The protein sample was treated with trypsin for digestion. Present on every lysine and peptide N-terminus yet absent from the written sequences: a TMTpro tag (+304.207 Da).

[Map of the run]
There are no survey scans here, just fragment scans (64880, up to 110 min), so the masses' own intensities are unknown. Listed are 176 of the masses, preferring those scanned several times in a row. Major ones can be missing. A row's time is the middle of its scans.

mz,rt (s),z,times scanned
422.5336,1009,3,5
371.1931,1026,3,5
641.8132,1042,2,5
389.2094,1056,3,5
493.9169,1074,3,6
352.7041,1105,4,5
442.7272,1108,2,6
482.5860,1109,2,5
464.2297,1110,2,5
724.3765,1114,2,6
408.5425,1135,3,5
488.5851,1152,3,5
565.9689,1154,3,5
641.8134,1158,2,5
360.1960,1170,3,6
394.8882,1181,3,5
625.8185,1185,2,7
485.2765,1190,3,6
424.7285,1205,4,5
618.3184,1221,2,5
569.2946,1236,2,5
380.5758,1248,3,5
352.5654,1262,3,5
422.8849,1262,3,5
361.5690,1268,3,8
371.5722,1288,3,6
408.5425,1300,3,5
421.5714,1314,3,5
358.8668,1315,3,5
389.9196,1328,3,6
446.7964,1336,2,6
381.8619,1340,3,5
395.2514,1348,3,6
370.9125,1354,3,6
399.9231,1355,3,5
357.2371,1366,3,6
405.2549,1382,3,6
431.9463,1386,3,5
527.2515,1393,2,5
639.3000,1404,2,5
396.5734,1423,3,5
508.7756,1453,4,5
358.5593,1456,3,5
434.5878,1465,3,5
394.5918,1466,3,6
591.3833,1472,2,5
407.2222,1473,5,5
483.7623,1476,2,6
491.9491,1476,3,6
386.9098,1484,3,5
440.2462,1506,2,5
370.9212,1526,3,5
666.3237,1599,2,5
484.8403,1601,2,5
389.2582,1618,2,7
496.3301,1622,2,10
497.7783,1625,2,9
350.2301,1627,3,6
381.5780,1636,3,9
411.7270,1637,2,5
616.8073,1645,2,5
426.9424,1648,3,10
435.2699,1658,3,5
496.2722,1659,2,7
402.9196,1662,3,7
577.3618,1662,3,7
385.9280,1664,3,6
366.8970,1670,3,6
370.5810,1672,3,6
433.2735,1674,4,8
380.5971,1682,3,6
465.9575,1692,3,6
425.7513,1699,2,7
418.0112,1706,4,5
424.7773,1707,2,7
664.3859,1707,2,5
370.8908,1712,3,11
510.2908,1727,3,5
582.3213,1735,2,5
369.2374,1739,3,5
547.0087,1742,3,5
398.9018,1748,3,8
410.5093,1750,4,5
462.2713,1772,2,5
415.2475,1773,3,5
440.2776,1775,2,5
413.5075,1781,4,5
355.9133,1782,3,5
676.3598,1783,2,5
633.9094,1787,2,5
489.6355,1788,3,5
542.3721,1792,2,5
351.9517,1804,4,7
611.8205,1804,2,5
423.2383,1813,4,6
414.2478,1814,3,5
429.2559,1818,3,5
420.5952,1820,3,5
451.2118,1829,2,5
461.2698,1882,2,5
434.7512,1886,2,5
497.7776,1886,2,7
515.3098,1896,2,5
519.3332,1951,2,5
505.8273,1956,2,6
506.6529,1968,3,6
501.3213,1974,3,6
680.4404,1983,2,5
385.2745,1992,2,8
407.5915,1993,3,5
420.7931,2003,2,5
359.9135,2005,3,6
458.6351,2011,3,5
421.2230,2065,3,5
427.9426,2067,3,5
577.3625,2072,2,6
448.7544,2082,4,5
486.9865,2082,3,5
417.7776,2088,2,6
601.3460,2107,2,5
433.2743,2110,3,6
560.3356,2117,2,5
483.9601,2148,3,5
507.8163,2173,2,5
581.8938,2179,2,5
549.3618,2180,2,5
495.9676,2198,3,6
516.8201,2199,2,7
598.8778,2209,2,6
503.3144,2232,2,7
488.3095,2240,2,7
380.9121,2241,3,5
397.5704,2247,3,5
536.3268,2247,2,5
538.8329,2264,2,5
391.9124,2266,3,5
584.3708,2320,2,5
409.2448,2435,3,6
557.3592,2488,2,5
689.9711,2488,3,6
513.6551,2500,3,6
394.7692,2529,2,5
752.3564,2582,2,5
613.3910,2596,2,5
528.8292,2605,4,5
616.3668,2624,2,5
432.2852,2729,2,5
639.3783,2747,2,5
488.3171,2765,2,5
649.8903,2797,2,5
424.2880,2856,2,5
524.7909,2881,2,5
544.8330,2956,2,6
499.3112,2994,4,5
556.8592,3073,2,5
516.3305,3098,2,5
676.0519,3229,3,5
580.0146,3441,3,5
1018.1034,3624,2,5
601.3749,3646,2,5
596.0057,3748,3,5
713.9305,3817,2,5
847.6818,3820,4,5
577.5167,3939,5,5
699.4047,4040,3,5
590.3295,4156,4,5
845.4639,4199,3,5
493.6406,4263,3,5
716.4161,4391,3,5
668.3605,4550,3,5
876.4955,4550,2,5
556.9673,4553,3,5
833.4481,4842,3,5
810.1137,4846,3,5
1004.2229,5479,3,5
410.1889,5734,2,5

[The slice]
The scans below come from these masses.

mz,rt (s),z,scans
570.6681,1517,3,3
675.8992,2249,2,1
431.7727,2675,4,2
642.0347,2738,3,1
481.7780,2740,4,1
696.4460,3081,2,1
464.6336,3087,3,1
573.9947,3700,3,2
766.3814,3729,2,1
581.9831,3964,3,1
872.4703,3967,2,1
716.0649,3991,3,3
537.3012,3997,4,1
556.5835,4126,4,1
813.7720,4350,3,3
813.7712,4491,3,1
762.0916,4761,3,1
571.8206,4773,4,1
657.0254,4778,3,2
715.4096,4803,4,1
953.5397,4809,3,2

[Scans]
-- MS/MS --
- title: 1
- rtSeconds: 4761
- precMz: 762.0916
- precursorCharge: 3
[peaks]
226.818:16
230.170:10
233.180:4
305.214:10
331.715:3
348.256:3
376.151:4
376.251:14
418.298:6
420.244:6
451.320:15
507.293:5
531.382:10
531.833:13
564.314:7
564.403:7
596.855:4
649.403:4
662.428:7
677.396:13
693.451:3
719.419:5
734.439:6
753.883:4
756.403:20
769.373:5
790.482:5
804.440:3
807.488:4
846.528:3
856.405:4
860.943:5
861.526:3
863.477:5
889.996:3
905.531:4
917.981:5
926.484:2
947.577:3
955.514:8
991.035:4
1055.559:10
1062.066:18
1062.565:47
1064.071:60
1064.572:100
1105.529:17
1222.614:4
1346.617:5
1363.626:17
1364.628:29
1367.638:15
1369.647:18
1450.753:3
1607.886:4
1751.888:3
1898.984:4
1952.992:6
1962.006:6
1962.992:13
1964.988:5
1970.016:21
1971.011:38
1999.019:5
Matched peaks: 451.320 y1, 564.403 y2, 693.451 y3, 807.488 y4, 531.833 y6^2+, 1607.886 y10, 804.440 y10^2+, 376.251 b1, 507.293 b2, 564.314 b3, 677.396 b4, 863.477 b5, 1222.614 b8, 860.943 b12^2+, 348.256 a1, 649.403 a4, 305.214 whole tag
Top hit: AMGIWTEEVRNEIK, probability 0.99

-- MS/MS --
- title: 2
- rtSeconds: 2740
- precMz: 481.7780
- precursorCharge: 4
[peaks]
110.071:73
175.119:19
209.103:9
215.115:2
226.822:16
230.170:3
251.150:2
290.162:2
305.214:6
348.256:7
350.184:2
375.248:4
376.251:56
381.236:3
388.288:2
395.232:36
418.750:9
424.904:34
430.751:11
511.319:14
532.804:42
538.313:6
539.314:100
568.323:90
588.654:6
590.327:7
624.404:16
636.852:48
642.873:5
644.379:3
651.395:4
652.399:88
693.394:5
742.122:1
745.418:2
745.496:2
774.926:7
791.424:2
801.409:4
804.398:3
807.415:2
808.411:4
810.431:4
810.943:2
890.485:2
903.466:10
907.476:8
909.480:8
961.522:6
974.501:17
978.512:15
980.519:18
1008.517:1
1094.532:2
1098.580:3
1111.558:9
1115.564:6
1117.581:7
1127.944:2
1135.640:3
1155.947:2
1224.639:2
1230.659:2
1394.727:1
Matched peaks: 175.119 y1, 418.750 y4^2+, 532.804 y6^2+, 1135.640 y7, 568.323 y7^2+, 636.852 y8^2+, 424.904 y8^3+, 693.394 y9^2+, 774.926 y10^2+, 376.251 b1, 539.314 b2, 652.399 b3, 395.232 b4^2+, 430.751 b5^2+, 348.256 a1, 511.319 a2, 624.404 a3, 209.103 internal-HA, 251.150 internal-IH, 791.424 internal-EKND, 110.071 imm H, 305.214 whole tag
Top hit: AYIHAVEKNDR, probability 0.99

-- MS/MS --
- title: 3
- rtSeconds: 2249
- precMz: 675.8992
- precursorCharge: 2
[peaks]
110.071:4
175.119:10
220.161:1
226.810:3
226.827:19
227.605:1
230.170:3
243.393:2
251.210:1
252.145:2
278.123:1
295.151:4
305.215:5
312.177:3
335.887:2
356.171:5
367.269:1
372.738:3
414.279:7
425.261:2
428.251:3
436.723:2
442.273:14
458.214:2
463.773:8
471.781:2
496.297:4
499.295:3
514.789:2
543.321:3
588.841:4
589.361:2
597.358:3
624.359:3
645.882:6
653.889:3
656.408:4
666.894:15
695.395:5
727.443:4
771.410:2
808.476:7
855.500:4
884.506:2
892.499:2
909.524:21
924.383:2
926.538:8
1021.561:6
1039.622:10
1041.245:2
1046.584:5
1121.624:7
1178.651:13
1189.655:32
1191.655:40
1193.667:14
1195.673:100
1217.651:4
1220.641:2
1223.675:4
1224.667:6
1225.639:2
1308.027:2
Matched peaks: 175.119 y1, 312.177 y2, 425.261 y3, 496.297 y4, 624.359 y5, 695.395 y6, 808.476 y7, 909.524 y8, 442.273 b1, 543.321 b2, 656.408 b3, 727.443 b4, 855.500 b5, 428.251 b5^2+, 926.538 b6, 463.773 b6^2+, 1039.622 b7, 588.841 b8^2+, 295.151 y2-NH3, 892.499 y8-NH3, 414.279 a1, 666.894 precursor-H2O^2+, 110.071 imm H, 305.215 whole tag
Top hit: HTLAQALHR, probability 0.99

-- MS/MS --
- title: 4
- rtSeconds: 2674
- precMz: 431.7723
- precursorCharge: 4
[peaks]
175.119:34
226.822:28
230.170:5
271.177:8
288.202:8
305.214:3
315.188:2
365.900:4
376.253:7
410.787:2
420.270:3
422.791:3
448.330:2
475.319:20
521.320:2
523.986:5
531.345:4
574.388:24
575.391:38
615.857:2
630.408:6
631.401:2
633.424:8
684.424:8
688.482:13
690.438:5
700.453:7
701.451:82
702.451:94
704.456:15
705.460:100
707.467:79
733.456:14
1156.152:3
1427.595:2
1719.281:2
Matched peaks: none made
Top hit: no confident match

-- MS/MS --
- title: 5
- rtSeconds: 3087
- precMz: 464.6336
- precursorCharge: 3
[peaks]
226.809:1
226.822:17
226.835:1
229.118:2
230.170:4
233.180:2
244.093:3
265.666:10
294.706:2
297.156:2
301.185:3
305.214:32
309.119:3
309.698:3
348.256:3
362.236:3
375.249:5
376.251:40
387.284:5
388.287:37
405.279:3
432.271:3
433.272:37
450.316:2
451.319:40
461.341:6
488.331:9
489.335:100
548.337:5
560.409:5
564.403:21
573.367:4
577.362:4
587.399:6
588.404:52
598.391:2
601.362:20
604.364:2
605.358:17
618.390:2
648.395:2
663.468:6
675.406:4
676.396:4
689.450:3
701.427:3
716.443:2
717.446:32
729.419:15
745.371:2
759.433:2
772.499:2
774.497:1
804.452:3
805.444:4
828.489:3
Matched peaks: 451.319 y1, 564.403 y2, 663.468 y3, 362.236 b1, 433.272 b2, 601.362 b4, 729.419 b5, 828.489 b6, 774.497 y4-NH3, 405.279 a2, 573.367 a4, 701.427 a5, 297.156 internal-PAQ, 305.214 whole tag
Top hit: GAPAQVIK, probability 0.99

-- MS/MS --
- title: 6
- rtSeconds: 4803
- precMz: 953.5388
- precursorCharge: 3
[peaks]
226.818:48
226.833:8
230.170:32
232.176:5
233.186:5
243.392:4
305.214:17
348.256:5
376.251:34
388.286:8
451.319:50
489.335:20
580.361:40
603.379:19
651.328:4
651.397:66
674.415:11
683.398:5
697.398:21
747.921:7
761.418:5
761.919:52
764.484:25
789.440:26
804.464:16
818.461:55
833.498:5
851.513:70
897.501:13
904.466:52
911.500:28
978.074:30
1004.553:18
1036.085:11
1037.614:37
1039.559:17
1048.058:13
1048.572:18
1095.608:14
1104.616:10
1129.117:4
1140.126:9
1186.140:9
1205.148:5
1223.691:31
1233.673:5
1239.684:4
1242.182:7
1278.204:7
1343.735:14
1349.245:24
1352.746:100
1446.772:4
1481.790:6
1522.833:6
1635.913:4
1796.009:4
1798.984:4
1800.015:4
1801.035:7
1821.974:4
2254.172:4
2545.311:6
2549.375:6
Matched peaks: 451.319 y1, 580.361 y2, 651.397 y3, 764.484 y4, 851.513 y5, 1037.614 y7, 1223.691 y8, 978.074 y12^2+, 1242.182 y17^2+, 376.251 b1, 489.335 b2, 603.379 b3, 674.415 b4, 789.440 b5, 904.466 b6, 697.398 b8^2+, 1522.833 b9, 761.919 b9^2+, 1635.913 b10, 818.461 b10^2+, 911.500 b11^2+, 1004.553 b13^2+, 1048.058 b14^2+, 1104.616 b15^2+, 1140.126 b16^2+, 833.498 y5-H2O, 1233.673 y17-NH3^2+, 1039.559 b14-NH3^2+, 1095.608 b15-H2O^2+, 348.256 a1, 305.214 whole tag
Top hit: ALNADDGKEIWSVSLAEK, probability 0.99

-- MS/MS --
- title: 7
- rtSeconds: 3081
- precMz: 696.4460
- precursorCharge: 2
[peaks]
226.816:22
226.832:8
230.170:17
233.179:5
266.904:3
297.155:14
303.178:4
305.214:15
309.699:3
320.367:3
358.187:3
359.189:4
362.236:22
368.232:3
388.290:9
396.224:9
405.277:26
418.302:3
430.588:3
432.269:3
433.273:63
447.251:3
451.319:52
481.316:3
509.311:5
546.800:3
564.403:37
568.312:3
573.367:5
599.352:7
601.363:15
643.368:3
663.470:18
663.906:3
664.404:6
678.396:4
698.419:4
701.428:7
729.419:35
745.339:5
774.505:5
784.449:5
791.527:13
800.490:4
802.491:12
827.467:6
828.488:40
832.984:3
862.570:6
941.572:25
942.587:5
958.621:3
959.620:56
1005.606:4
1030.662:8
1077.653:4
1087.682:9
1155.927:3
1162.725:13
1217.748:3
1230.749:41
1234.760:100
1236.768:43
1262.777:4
Same neutral mass as scan 5, in a different charge state and at about the same time. Shared peaks include scan 5's b1, b2, b4, b5, b6, y1, y2 and y3.
Matched peaks: 451.319 y1, 564.403 y2, 663.470 y3, 791.527 y4, 862.570 y5, 959.620 y6, 1030.662 y7, 362.236 b1, 433.273 b2, 601.363 b4, 729.419 b5, 828.488 b6, 941.572 b7, 774.505 y4-NH3, 942.587 y6-NH3, 405.277 a2, 573.367 a4, 701.428 a5, 800.490 a6, 297.155 internal-PAQ, 396.224 internal-PAQV, 509.311 internal-PAQVI, 305.214 whole tag
Top hit: GAPAQVIK, probability 0.99

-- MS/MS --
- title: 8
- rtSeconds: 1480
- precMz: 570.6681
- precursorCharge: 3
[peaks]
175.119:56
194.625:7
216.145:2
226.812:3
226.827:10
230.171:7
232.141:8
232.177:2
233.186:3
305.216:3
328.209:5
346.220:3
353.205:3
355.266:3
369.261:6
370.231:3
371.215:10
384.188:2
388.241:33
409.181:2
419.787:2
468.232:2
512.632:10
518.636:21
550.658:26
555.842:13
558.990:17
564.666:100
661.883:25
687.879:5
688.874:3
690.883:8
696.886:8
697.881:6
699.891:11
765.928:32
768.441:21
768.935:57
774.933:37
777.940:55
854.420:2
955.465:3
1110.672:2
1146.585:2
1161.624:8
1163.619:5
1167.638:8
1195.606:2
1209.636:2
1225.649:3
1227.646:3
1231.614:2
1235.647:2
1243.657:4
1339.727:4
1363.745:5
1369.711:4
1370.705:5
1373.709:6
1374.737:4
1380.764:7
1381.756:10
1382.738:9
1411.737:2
Matched peaks: 175.119 y1, 388.241 y3, 194.625 y3^2+, 369.261 b1^2+, 419.787 b2^2+, 1110.672 b5, 555.842 b5^2+, 661.883 b7^2+, 768.441 b9^2+, 370.231 y3-H2O, 371.215 y3-NH3, 854.420 y8-H2O, 955.465 y9-H2O, 564.666 precursor-H2O^3+, 305.216 whole tag
Top hit: KTGNTPDGRR, probability 0.95

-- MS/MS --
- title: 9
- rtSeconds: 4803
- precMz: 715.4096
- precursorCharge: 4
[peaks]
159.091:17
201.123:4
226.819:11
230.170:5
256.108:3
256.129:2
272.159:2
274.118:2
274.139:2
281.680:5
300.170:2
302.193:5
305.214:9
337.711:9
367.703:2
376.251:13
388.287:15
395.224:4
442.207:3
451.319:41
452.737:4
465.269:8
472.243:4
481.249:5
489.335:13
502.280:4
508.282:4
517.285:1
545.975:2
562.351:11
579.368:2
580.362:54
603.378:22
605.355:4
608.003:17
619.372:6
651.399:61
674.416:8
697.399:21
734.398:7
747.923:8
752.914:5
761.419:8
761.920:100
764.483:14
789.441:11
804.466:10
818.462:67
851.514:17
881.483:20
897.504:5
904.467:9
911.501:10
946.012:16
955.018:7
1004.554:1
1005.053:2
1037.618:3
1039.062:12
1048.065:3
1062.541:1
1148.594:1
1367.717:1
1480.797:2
Same neutral mass as scan 6, in a different charge state and at about the same time. Shared peaks include that scan's b13^2+, b14^2+, y1, y2, y3, y4, y5 and y7.
Matched peaks: 451.319 y1, 580.362 y2, 651.399 y3, 764.483 y4, 851.514 y5, 1037.618 y7, 376.251 b1, 489.335 b2, 603.378 b3, 674.416 b4, 789.441 b5, 904.467 b6, 697.399 b8^2+, 761.920 b9^2+, 818.462 b10^2+, 911.501 b11^2+, 955.018 b12^2+, 1004.554 b13^2+, 1048.065 b14^2+, 562.351 y2-H2O, 281.680 y2-H2O^2+, 752.914 b9-H2O^2+, 946.012 b12-H2O^2+, 1039.062 b14-H2O^2+, 201.123 internal-SL, 256.108 internal-WS-H2O, 256.129 internal-SVS-H2O, 272.159 internal-SLA, 274.118 internal-WS, 274.139 internal-SVS, 300.170 internal-IW, 605.355 internal-DGK, 619.372 internal-GKE, 734.398 internal-DGKE, 159.091 imm W, 305.214 whole tag, 1005.053 b13^2+ 13C
Top hit: ALNADDGKEIWSVSLAEK, probability 0.99

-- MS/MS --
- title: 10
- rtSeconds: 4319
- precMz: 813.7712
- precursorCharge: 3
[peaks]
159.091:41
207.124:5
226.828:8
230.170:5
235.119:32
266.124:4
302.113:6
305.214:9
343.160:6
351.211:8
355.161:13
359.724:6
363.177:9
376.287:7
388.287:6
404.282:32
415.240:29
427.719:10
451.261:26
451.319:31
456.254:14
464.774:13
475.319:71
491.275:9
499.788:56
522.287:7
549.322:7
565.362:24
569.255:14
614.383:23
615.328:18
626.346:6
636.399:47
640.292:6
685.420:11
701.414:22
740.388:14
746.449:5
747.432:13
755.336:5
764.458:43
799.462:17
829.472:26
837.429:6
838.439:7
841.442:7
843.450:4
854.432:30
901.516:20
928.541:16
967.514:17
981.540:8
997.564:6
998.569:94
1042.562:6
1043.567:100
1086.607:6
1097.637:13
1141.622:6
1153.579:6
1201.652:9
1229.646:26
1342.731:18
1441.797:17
Matched peaks: 451.319 y1, 614.383 y2, 685.420 y3, 799.462 y4, 1086.607 y7, 626.346 b3, 740.388 b4, 854.432 b5, 967.514 b6, 1153.579 b8, 305.214 whole tag
Top hit: SSFNNIN(+0.98)ASISSINAYK, probability 0.90

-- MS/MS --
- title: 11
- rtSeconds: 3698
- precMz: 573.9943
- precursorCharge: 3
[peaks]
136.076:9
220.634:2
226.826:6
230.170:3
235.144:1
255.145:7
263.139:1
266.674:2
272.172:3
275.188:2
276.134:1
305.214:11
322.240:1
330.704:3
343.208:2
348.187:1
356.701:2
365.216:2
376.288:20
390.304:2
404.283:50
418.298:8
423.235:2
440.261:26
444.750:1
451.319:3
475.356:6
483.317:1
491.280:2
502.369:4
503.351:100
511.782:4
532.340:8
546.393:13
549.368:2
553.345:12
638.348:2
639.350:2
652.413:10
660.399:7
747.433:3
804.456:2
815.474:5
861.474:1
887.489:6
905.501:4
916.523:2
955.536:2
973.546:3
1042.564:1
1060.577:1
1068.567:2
Matched peaks: 272.172 y2, 343.208 y3, 440.261 y4, 220.634 y4^2+, 553.345 y5, 652.413 y6, 815.474 y7, 916.523 y8, 973.546 y9, 1060.577 y10, 418.298 b1, 532.340 b2, 660.399 b3, 747.433 b4, 804.456 b5, 905.501 b6, 1068.567 b7, 255.145 y2-NH3, 423.235 y4-NH3, 955.536 y9-H2O, 1042.564 y10-H2O, 887.489 b6-H2O, 390.304 a1, 136.076 imm Y, 305.214 whole tag
Top hit: INQSGTYVLPAPR, probability 0.99

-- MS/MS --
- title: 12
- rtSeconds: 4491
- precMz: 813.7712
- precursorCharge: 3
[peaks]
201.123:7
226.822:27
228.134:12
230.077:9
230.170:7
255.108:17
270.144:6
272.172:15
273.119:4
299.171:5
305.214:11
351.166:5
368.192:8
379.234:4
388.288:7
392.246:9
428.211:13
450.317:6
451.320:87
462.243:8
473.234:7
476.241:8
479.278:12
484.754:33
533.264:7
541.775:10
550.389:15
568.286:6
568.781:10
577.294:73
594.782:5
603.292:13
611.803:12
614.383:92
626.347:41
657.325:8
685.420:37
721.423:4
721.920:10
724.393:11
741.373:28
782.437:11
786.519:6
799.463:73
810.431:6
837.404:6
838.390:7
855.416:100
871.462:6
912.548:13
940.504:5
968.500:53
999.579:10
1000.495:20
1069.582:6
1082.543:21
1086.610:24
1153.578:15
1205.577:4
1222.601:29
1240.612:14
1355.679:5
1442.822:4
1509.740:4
The same precursor as scan 10, but 3 min later. A modification may sit on another residue here, which would move the fragments between the two sites. Recurring here: that scan's b3, b8, y1, y2, y3, y4 and y7.
Matched peaks: 451.320 y1, 614.383 y2, 685.420 y3, 799.463 y4, 912.548 y5, 999.579 y6, 1086.610 y7, 392.246 b1, 479.278 b2, 626.347 b3, 741.373 b4, 855.416 b5, 968.500 b6, 1082.543 b7, 1153.578 b8, 1240.612 b9, 782.437 y4-NH3, 1069.582 y7-NH3, 837.404 b5-H2O, 838.390 b5-NH3, 1222.601 b9-H2O, 1509.740 b12-H2O, 940.504 a6, 201.123 internal-SI, 228.134 internal-NI, 230.077 internal-N(+0.98)N, 255.108 internal-NAS-H2O, 273.119 internal-NAS, 299.171 internal-INA, 305.214 whole tag
Top hit: SSFN(+0.98)NINASISSINAYK, probability 0.98

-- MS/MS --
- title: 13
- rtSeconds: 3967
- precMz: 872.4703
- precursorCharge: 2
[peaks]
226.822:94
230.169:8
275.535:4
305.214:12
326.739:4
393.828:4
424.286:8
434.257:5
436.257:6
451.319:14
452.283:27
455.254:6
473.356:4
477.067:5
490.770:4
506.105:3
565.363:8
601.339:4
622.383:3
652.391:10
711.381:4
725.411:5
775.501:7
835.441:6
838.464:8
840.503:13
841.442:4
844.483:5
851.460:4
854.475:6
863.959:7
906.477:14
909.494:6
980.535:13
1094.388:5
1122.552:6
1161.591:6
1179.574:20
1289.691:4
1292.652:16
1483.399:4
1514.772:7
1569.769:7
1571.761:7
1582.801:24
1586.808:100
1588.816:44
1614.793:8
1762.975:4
Matched peaks: 601.339 y5, 835.441 y7, 906.477 y8, 1122.552 y10, 1179.574 y11, 1292.652 y12, 452.283 b1, 565.363 b2, 622.383 b3, 838.464 b5, 909.494 b6, 980.535 b7, 424.286 a1, 863.959 precursor-NH3^2+, 305.214 whole tag
Top hit: FIGSEAAYAQNIR, probability 0.99

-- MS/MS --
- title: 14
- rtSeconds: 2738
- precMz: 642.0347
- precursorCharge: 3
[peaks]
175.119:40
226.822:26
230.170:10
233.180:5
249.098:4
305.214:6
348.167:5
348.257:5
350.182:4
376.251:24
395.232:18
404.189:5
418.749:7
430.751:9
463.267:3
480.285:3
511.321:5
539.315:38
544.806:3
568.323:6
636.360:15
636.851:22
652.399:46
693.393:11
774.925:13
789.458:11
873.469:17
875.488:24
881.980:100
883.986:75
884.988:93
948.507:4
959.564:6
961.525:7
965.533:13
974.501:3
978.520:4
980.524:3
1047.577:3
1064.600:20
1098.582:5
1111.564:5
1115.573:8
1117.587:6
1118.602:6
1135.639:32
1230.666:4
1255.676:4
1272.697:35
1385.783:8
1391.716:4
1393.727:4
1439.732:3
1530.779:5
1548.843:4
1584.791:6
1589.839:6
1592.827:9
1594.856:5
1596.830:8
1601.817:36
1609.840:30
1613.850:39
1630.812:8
Same neutral mass as scan 2, at another charge and at about the same time. The peaks in common include that scan's b5^2+, y1, y4^2+, y7, y7^2+, y8^2+, y9^2+ and y10^2+.
Matched peaks: 175.119 y1, 404.189 y3, 418.749 y4^2+, 965.533 y5, 1064.600 y6, 1135.639 y7, 568.323 y7^2+, 1272.697 y8, 636.851 y8^2+, 1385.783 y9, 693.393 y9^2+, 1548.843 y10, 774.925 y10^2+, 376.251 b1, 539.315 b2, 652.399 b3, 789.458 b4, 395.232 b4^2+, 430.751 b5^2+, 959.564 b6, 480.285 b6^2+, 544.806 b7^2+, 875.488 b10^2+, 948.507 y5-NH3, 1047.577 y6-NH3, 1118.602 y7-NH3, 1255.676 y8-NH3, 348.257 a1, 511.321 a2, 636.360 precursor-NH3^3+, 305.214 whole tag
Top hit: AYIHAVEKNDR, probability 0.99

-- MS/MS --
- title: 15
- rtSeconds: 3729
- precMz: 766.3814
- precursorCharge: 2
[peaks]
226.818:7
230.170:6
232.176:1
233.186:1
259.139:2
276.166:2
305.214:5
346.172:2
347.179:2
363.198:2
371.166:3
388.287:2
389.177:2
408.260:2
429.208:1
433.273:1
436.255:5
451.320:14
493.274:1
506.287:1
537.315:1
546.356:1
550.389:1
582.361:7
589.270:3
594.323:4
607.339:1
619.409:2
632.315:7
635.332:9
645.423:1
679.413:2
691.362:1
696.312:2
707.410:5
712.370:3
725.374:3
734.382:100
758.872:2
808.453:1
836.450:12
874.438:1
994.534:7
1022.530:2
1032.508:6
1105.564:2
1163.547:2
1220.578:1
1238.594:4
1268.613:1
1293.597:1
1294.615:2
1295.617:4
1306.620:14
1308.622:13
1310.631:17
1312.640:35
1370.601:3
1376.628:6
Matched peaks: 276.166 y2, 363.198 y3, 696.312 y5, 436.255 b1, 493.274 b2, 594.323 b3, 707.410 b4, 836.450 b5, 1022.530 b6, 259.139 y2-NH3, 346.172 y3-NH3, 632.315 y5-CH4SO, 874.438 y7-CH4SO, 1032.508 y9-CH4SO, 1105.564 b7-CH4SO, 1238.594 b8-H2O, 408.260 a1, 679.413 a4, 808.453 a5, 994.534 a6, 734.382 precursor-CH4SO^2+, 305.214 whole tag
Top hit: MGTIEWM(+15.99)STR, probability 0.90

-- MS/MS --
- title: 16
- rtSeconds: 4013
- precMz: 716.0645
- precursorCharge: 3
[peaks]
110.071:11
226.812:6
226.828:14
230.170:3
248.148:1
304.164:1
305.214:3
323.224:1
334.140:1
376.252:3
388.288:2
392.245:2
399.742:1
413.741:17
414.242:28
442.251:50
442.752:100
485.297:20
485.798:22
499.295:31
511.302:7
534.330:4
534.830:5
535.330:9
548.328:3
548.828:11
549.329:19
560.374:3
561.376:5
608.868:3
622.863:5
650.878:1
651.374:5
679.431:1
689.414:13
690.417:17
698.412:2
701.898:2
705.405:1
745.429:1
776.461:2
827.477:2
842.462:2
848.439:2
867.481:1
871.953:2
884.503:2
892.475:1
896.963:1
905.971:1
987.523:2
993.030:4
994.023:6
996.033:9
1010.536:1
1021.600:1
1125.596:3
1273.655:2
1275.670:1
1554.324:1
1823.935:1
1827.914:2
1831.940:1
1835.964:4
Matched peaks: 679.431 y3, 1021.600 y6, 511.302 y6^2+, 871.953 y12^2+, 535.330 b2, 776.461 b4, 1125.596 b7, 848.439 b12^2+, 548.328 y2-H2O, 549.329 y2-NH3, 305.214 whole tag
Top hit: VMLQAYDEGRLDK, probability 0.90

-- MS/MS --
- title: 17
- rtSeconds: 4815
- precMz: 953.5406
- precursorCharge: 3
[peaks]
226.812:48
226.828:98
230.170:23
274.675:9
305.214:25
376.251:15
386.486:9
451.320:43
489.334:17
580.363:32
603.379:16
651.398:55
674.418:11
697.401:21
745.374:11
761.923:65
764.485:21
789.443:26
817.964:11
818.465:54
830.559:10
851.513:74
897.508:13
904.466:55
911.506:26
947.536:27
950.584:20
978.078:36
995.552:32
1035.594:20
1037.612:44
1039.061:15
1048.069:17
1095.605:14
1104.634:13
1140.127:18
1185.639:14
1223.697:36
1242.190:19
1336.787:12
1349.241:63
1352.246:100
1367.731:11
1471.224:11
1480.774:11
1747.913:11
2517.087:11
Same precursor as scan 6 and at about the same time. The peaks in common include that scan's y2, y3, y4, y5, y7, y8, y12^2+ and y17^2+.
Matched peaks: 451.320 y1, 580.363 y2, 651.398 y3, 764.485 y4, 851.513 y5, 950.584 y6, 1037.612 y7, 1223.697 y8, 1336.787 y9, 978.078 y12^2+, 1035.594 y13^2+, 1185.639 y16^2+, 1242.190 y17^2+, 376.251 b1, 489.334 b2, 603.379 b3, 674.418 b4, 789.443 b5, 904.466 b6, 697.401 b8^2+, 761.923 b9^2+, 818.465 b10^2+, 911.506 b11^2+, 1048.069 b14^2+, 1140.127 b16^2+, 995.552 b13-H2O^2+, 1039.061 b14-H2O^2+, 1095.605 b15-H2O^2+, 947.536 precursor-H2O^3+, 305.214 whole tag
Top hit: ALNADDGKEIWSVSLAEK, probability 0.99

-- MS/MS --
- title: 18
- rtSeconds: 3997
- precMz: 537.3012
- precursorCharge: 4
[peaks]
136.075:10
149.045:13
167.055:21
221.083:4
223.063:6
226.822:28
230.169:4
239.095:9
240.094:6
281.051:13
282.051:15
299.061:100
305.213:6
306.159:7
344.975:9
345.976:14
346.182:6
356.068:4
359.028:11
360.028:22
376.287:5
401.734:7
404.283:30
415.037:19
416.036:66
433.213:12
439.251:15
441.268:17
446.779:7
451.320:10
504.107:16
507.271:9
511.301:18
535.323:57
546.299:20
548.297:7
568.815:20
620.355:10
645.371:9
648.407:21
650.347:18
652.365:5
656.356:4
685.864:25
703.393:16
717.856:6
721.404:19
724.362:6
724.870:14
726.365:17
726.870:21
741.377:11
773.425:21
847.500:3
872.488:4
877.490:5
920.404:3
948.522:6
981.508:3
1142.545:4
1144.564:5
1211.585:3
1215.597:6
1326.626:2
Matched peaks: 451.320 y1, 446.779 y5^2+, 511.301 y6^2+, 568.815 y7^2+, 650.347 y8^2+, 685.864 y9^2+, 404.283 b1, 535.323 b2, 648.407 b3, 847.500 b5, 741.377 y10-NH3^2+, 376.287 a1, 136.075 imm Y, 305.213 whole tag
Top hit: VMLQAYDEGRLDK, probability 0.99

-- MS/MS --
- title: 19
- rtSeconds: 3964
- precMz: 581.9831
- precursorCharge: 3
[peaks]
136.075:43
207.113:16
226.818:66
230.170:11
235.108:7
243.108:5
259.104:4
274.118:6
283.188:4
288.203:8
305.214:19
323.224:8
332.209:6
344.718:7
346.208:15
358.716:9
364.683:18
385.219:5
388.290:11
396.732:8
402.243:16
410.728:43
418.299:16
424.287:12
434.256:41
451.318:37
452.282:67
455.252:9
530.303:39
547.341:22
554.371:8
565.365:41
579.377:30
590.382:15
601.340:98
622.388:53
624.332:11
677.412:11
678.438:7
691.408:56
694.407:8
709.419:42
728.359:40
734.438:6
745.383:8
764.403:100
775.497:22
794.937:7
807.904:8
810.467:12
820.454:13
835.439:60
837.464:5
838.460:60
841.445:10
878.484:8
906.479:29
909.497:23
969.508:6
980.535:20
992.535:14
The same neutral mass as scan 13, at another charge and at about the same time. The peaks in common include scan 13's b2, b3, b5, b6, b7, y5, y7 and y8.
Matched peaks: 288.203 y2, 402.243 y3, 530.303 y4, 601.340 y5, 764.403 y6, 835.439 y7, 906.479 y8, 452.282 b1, 565.365 b2, 622.388 b3, 709.419 b4, 838.460 b5, 909.497 b6, 980.535 b7, 385.219 y3-NH3, 691.408 b4-H2O, 820.454 b5-H2O, 424.287 a1, 810.467 a5, 207.113 internal-AY-CO, 235.108 internal-AY, 243.108 internal-QN, 136.075 imm Y, 305.214 whole tag
Top hit: FIGSEAAYAQNIR, probability 0.99

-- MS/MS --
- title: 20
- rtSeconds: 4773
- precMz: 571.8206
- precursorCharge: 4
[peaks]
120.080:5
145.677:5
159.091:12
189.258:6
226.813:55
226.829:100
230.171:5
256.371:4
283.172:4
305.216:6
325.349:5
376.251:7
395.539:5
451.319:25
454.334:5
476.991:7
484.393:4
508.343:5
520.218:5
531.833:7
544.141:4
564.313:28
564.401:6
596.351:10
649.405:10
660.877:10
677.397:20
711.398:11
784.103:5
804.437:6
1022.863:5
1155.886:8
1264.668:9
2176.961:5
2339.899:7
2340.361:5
The same neutral mass as scan 1, in a different charge state and at about the same time. Shared peaks include scan 1's b1, b3, b4, y1, y2, y6^2+ and y10^2+.
Matched peaks: 451.319 y1, 564.401 y2, 531.833 y6^2+, 596.351 y7^2+, 660.877 y8^2+, 711.398 y9^2+, 804.437 y10^2+, 376.251 b1, 564.313 b3, 677.397 b4, 649.405 a4, 159.091 imm W, 305.216 whole tag
Top hit: AMGIWTEEVRNEIK, probability 0.99

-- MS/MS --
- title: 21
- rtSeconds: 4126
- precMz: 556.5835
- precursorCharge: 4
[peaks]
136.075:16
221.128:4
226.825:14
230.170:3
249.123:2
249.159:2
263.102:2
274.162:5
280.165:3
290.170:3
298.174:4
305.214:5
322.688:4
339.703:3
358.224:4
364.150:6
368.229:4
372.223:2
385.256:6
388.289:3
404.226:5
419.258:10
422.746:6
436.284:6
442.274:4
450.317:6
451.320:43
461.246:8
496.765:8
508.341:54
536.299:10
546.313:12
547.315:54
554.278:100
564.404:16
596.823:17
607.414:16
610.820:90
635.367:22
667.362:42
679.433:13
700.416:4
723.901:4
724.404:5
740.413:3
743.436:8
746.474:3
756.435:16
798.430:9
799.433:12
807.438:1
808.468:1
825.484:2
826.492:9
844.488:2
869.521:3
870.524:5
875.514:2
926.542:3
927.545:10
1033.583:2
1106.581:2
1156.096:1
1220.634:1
Matched peaks: 451.320 y1, 508.341 y2, 607.414 y3, 442.274 b1, 290.170 b2^2+, 339.703 b3^2+, 807.438 b4, 404.226 b4^2+, 461.246 b5^2+, 496.765 b6^2+, 554.278 b7^2+, 1220.634 b8, 610.820 b8^2+, 667.362 b9^2+, 723.901 b10^2+, 305.214 whole tag, 724.404 b10^2+ 13C
Top hit: HHVENADLLIVAVGK, probability 0.99

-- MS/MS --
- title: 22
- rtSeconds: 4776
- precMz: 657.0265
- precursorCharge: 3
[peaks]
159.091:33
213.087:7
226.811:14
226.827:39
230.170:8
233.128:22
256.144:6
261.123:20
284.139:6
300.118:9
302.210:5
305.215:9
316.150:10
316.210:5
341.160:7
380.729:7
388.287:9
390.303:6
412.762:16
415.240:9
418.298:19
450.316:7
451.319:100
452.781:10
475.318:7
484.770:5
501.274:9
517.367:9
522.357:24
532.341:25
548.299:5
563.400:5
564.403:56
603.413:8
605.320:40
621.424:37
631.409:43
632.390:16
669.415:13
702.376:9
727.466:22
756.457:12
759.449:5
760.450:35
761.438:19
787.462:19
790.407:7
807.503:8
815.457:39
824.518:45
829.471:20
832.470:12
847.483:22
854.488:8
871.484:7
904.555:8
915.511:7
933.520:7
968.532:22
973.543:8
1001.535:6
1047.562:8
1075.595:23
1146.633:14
Matched peaks: 451.319 y1, 522.357 y2, 756.457 y4, 871.484 y5, 968.532 y6, 484.770 y6^2+, 548.299 b3, 605.320 b4, 702.376 b5, 815.457 b6, 1001.535 b7, 787.462 a6, 973.543 a7, 300.118 internal-PDS, 159.091 imm W, 305.215 whole tag
Top hit: DAGGPLWPDSFAK, probability 0.99
Probable co-eluting peptide: IGGVESLDAPYLK, 3+, precursor 657.39. Ions: 475.318 b2, 532.341 b3, 564.403 y2, 631.409 b4, 727.466 y3, 760.450 b5, 824.518 y4, 847.483 b6, 1075.595 b8, 1146.633 b9

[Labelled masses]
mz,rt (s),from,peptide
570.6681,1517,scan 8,KTGNTPDGRR
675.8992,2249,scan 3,HTLAQALHR
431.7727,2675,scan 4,unlabelled
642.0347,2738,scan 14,AYIHAVEKNDR
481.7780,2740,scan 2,AYIHAVEKNDR
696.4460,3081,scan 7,GAPAQVIK
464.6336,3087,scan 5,GAPAQVIK
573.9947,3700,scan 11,INQSGTYVLPAPR
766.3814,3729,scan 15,MGTIEWM(+15.99)STR
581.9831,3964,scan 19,FIGSEAAYAQNIR
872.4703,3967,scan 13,FIGSEAAYAQNIR
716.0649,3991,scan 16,VMLQAYDEGRLDK
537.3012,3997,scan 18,VMLQAYDEGRLDK
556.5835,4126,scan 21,HHVENADLLIVAVGK
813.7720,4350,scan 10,SSFNNIN(+0.98)ASISSINAYK
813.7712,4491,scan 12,SSFN(+0.98)NINASISSINAYK
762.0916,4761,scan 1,AMGIWTEEVRNEIK
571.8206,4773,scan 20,AMGIWTEEVRNEIK
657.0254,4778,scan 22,DAGGPLWPDSFAK
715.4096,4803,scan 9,ALNADDGKEIWSVSLAEK
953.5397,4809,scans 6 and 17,ALNADDGKEIWSVSLAEK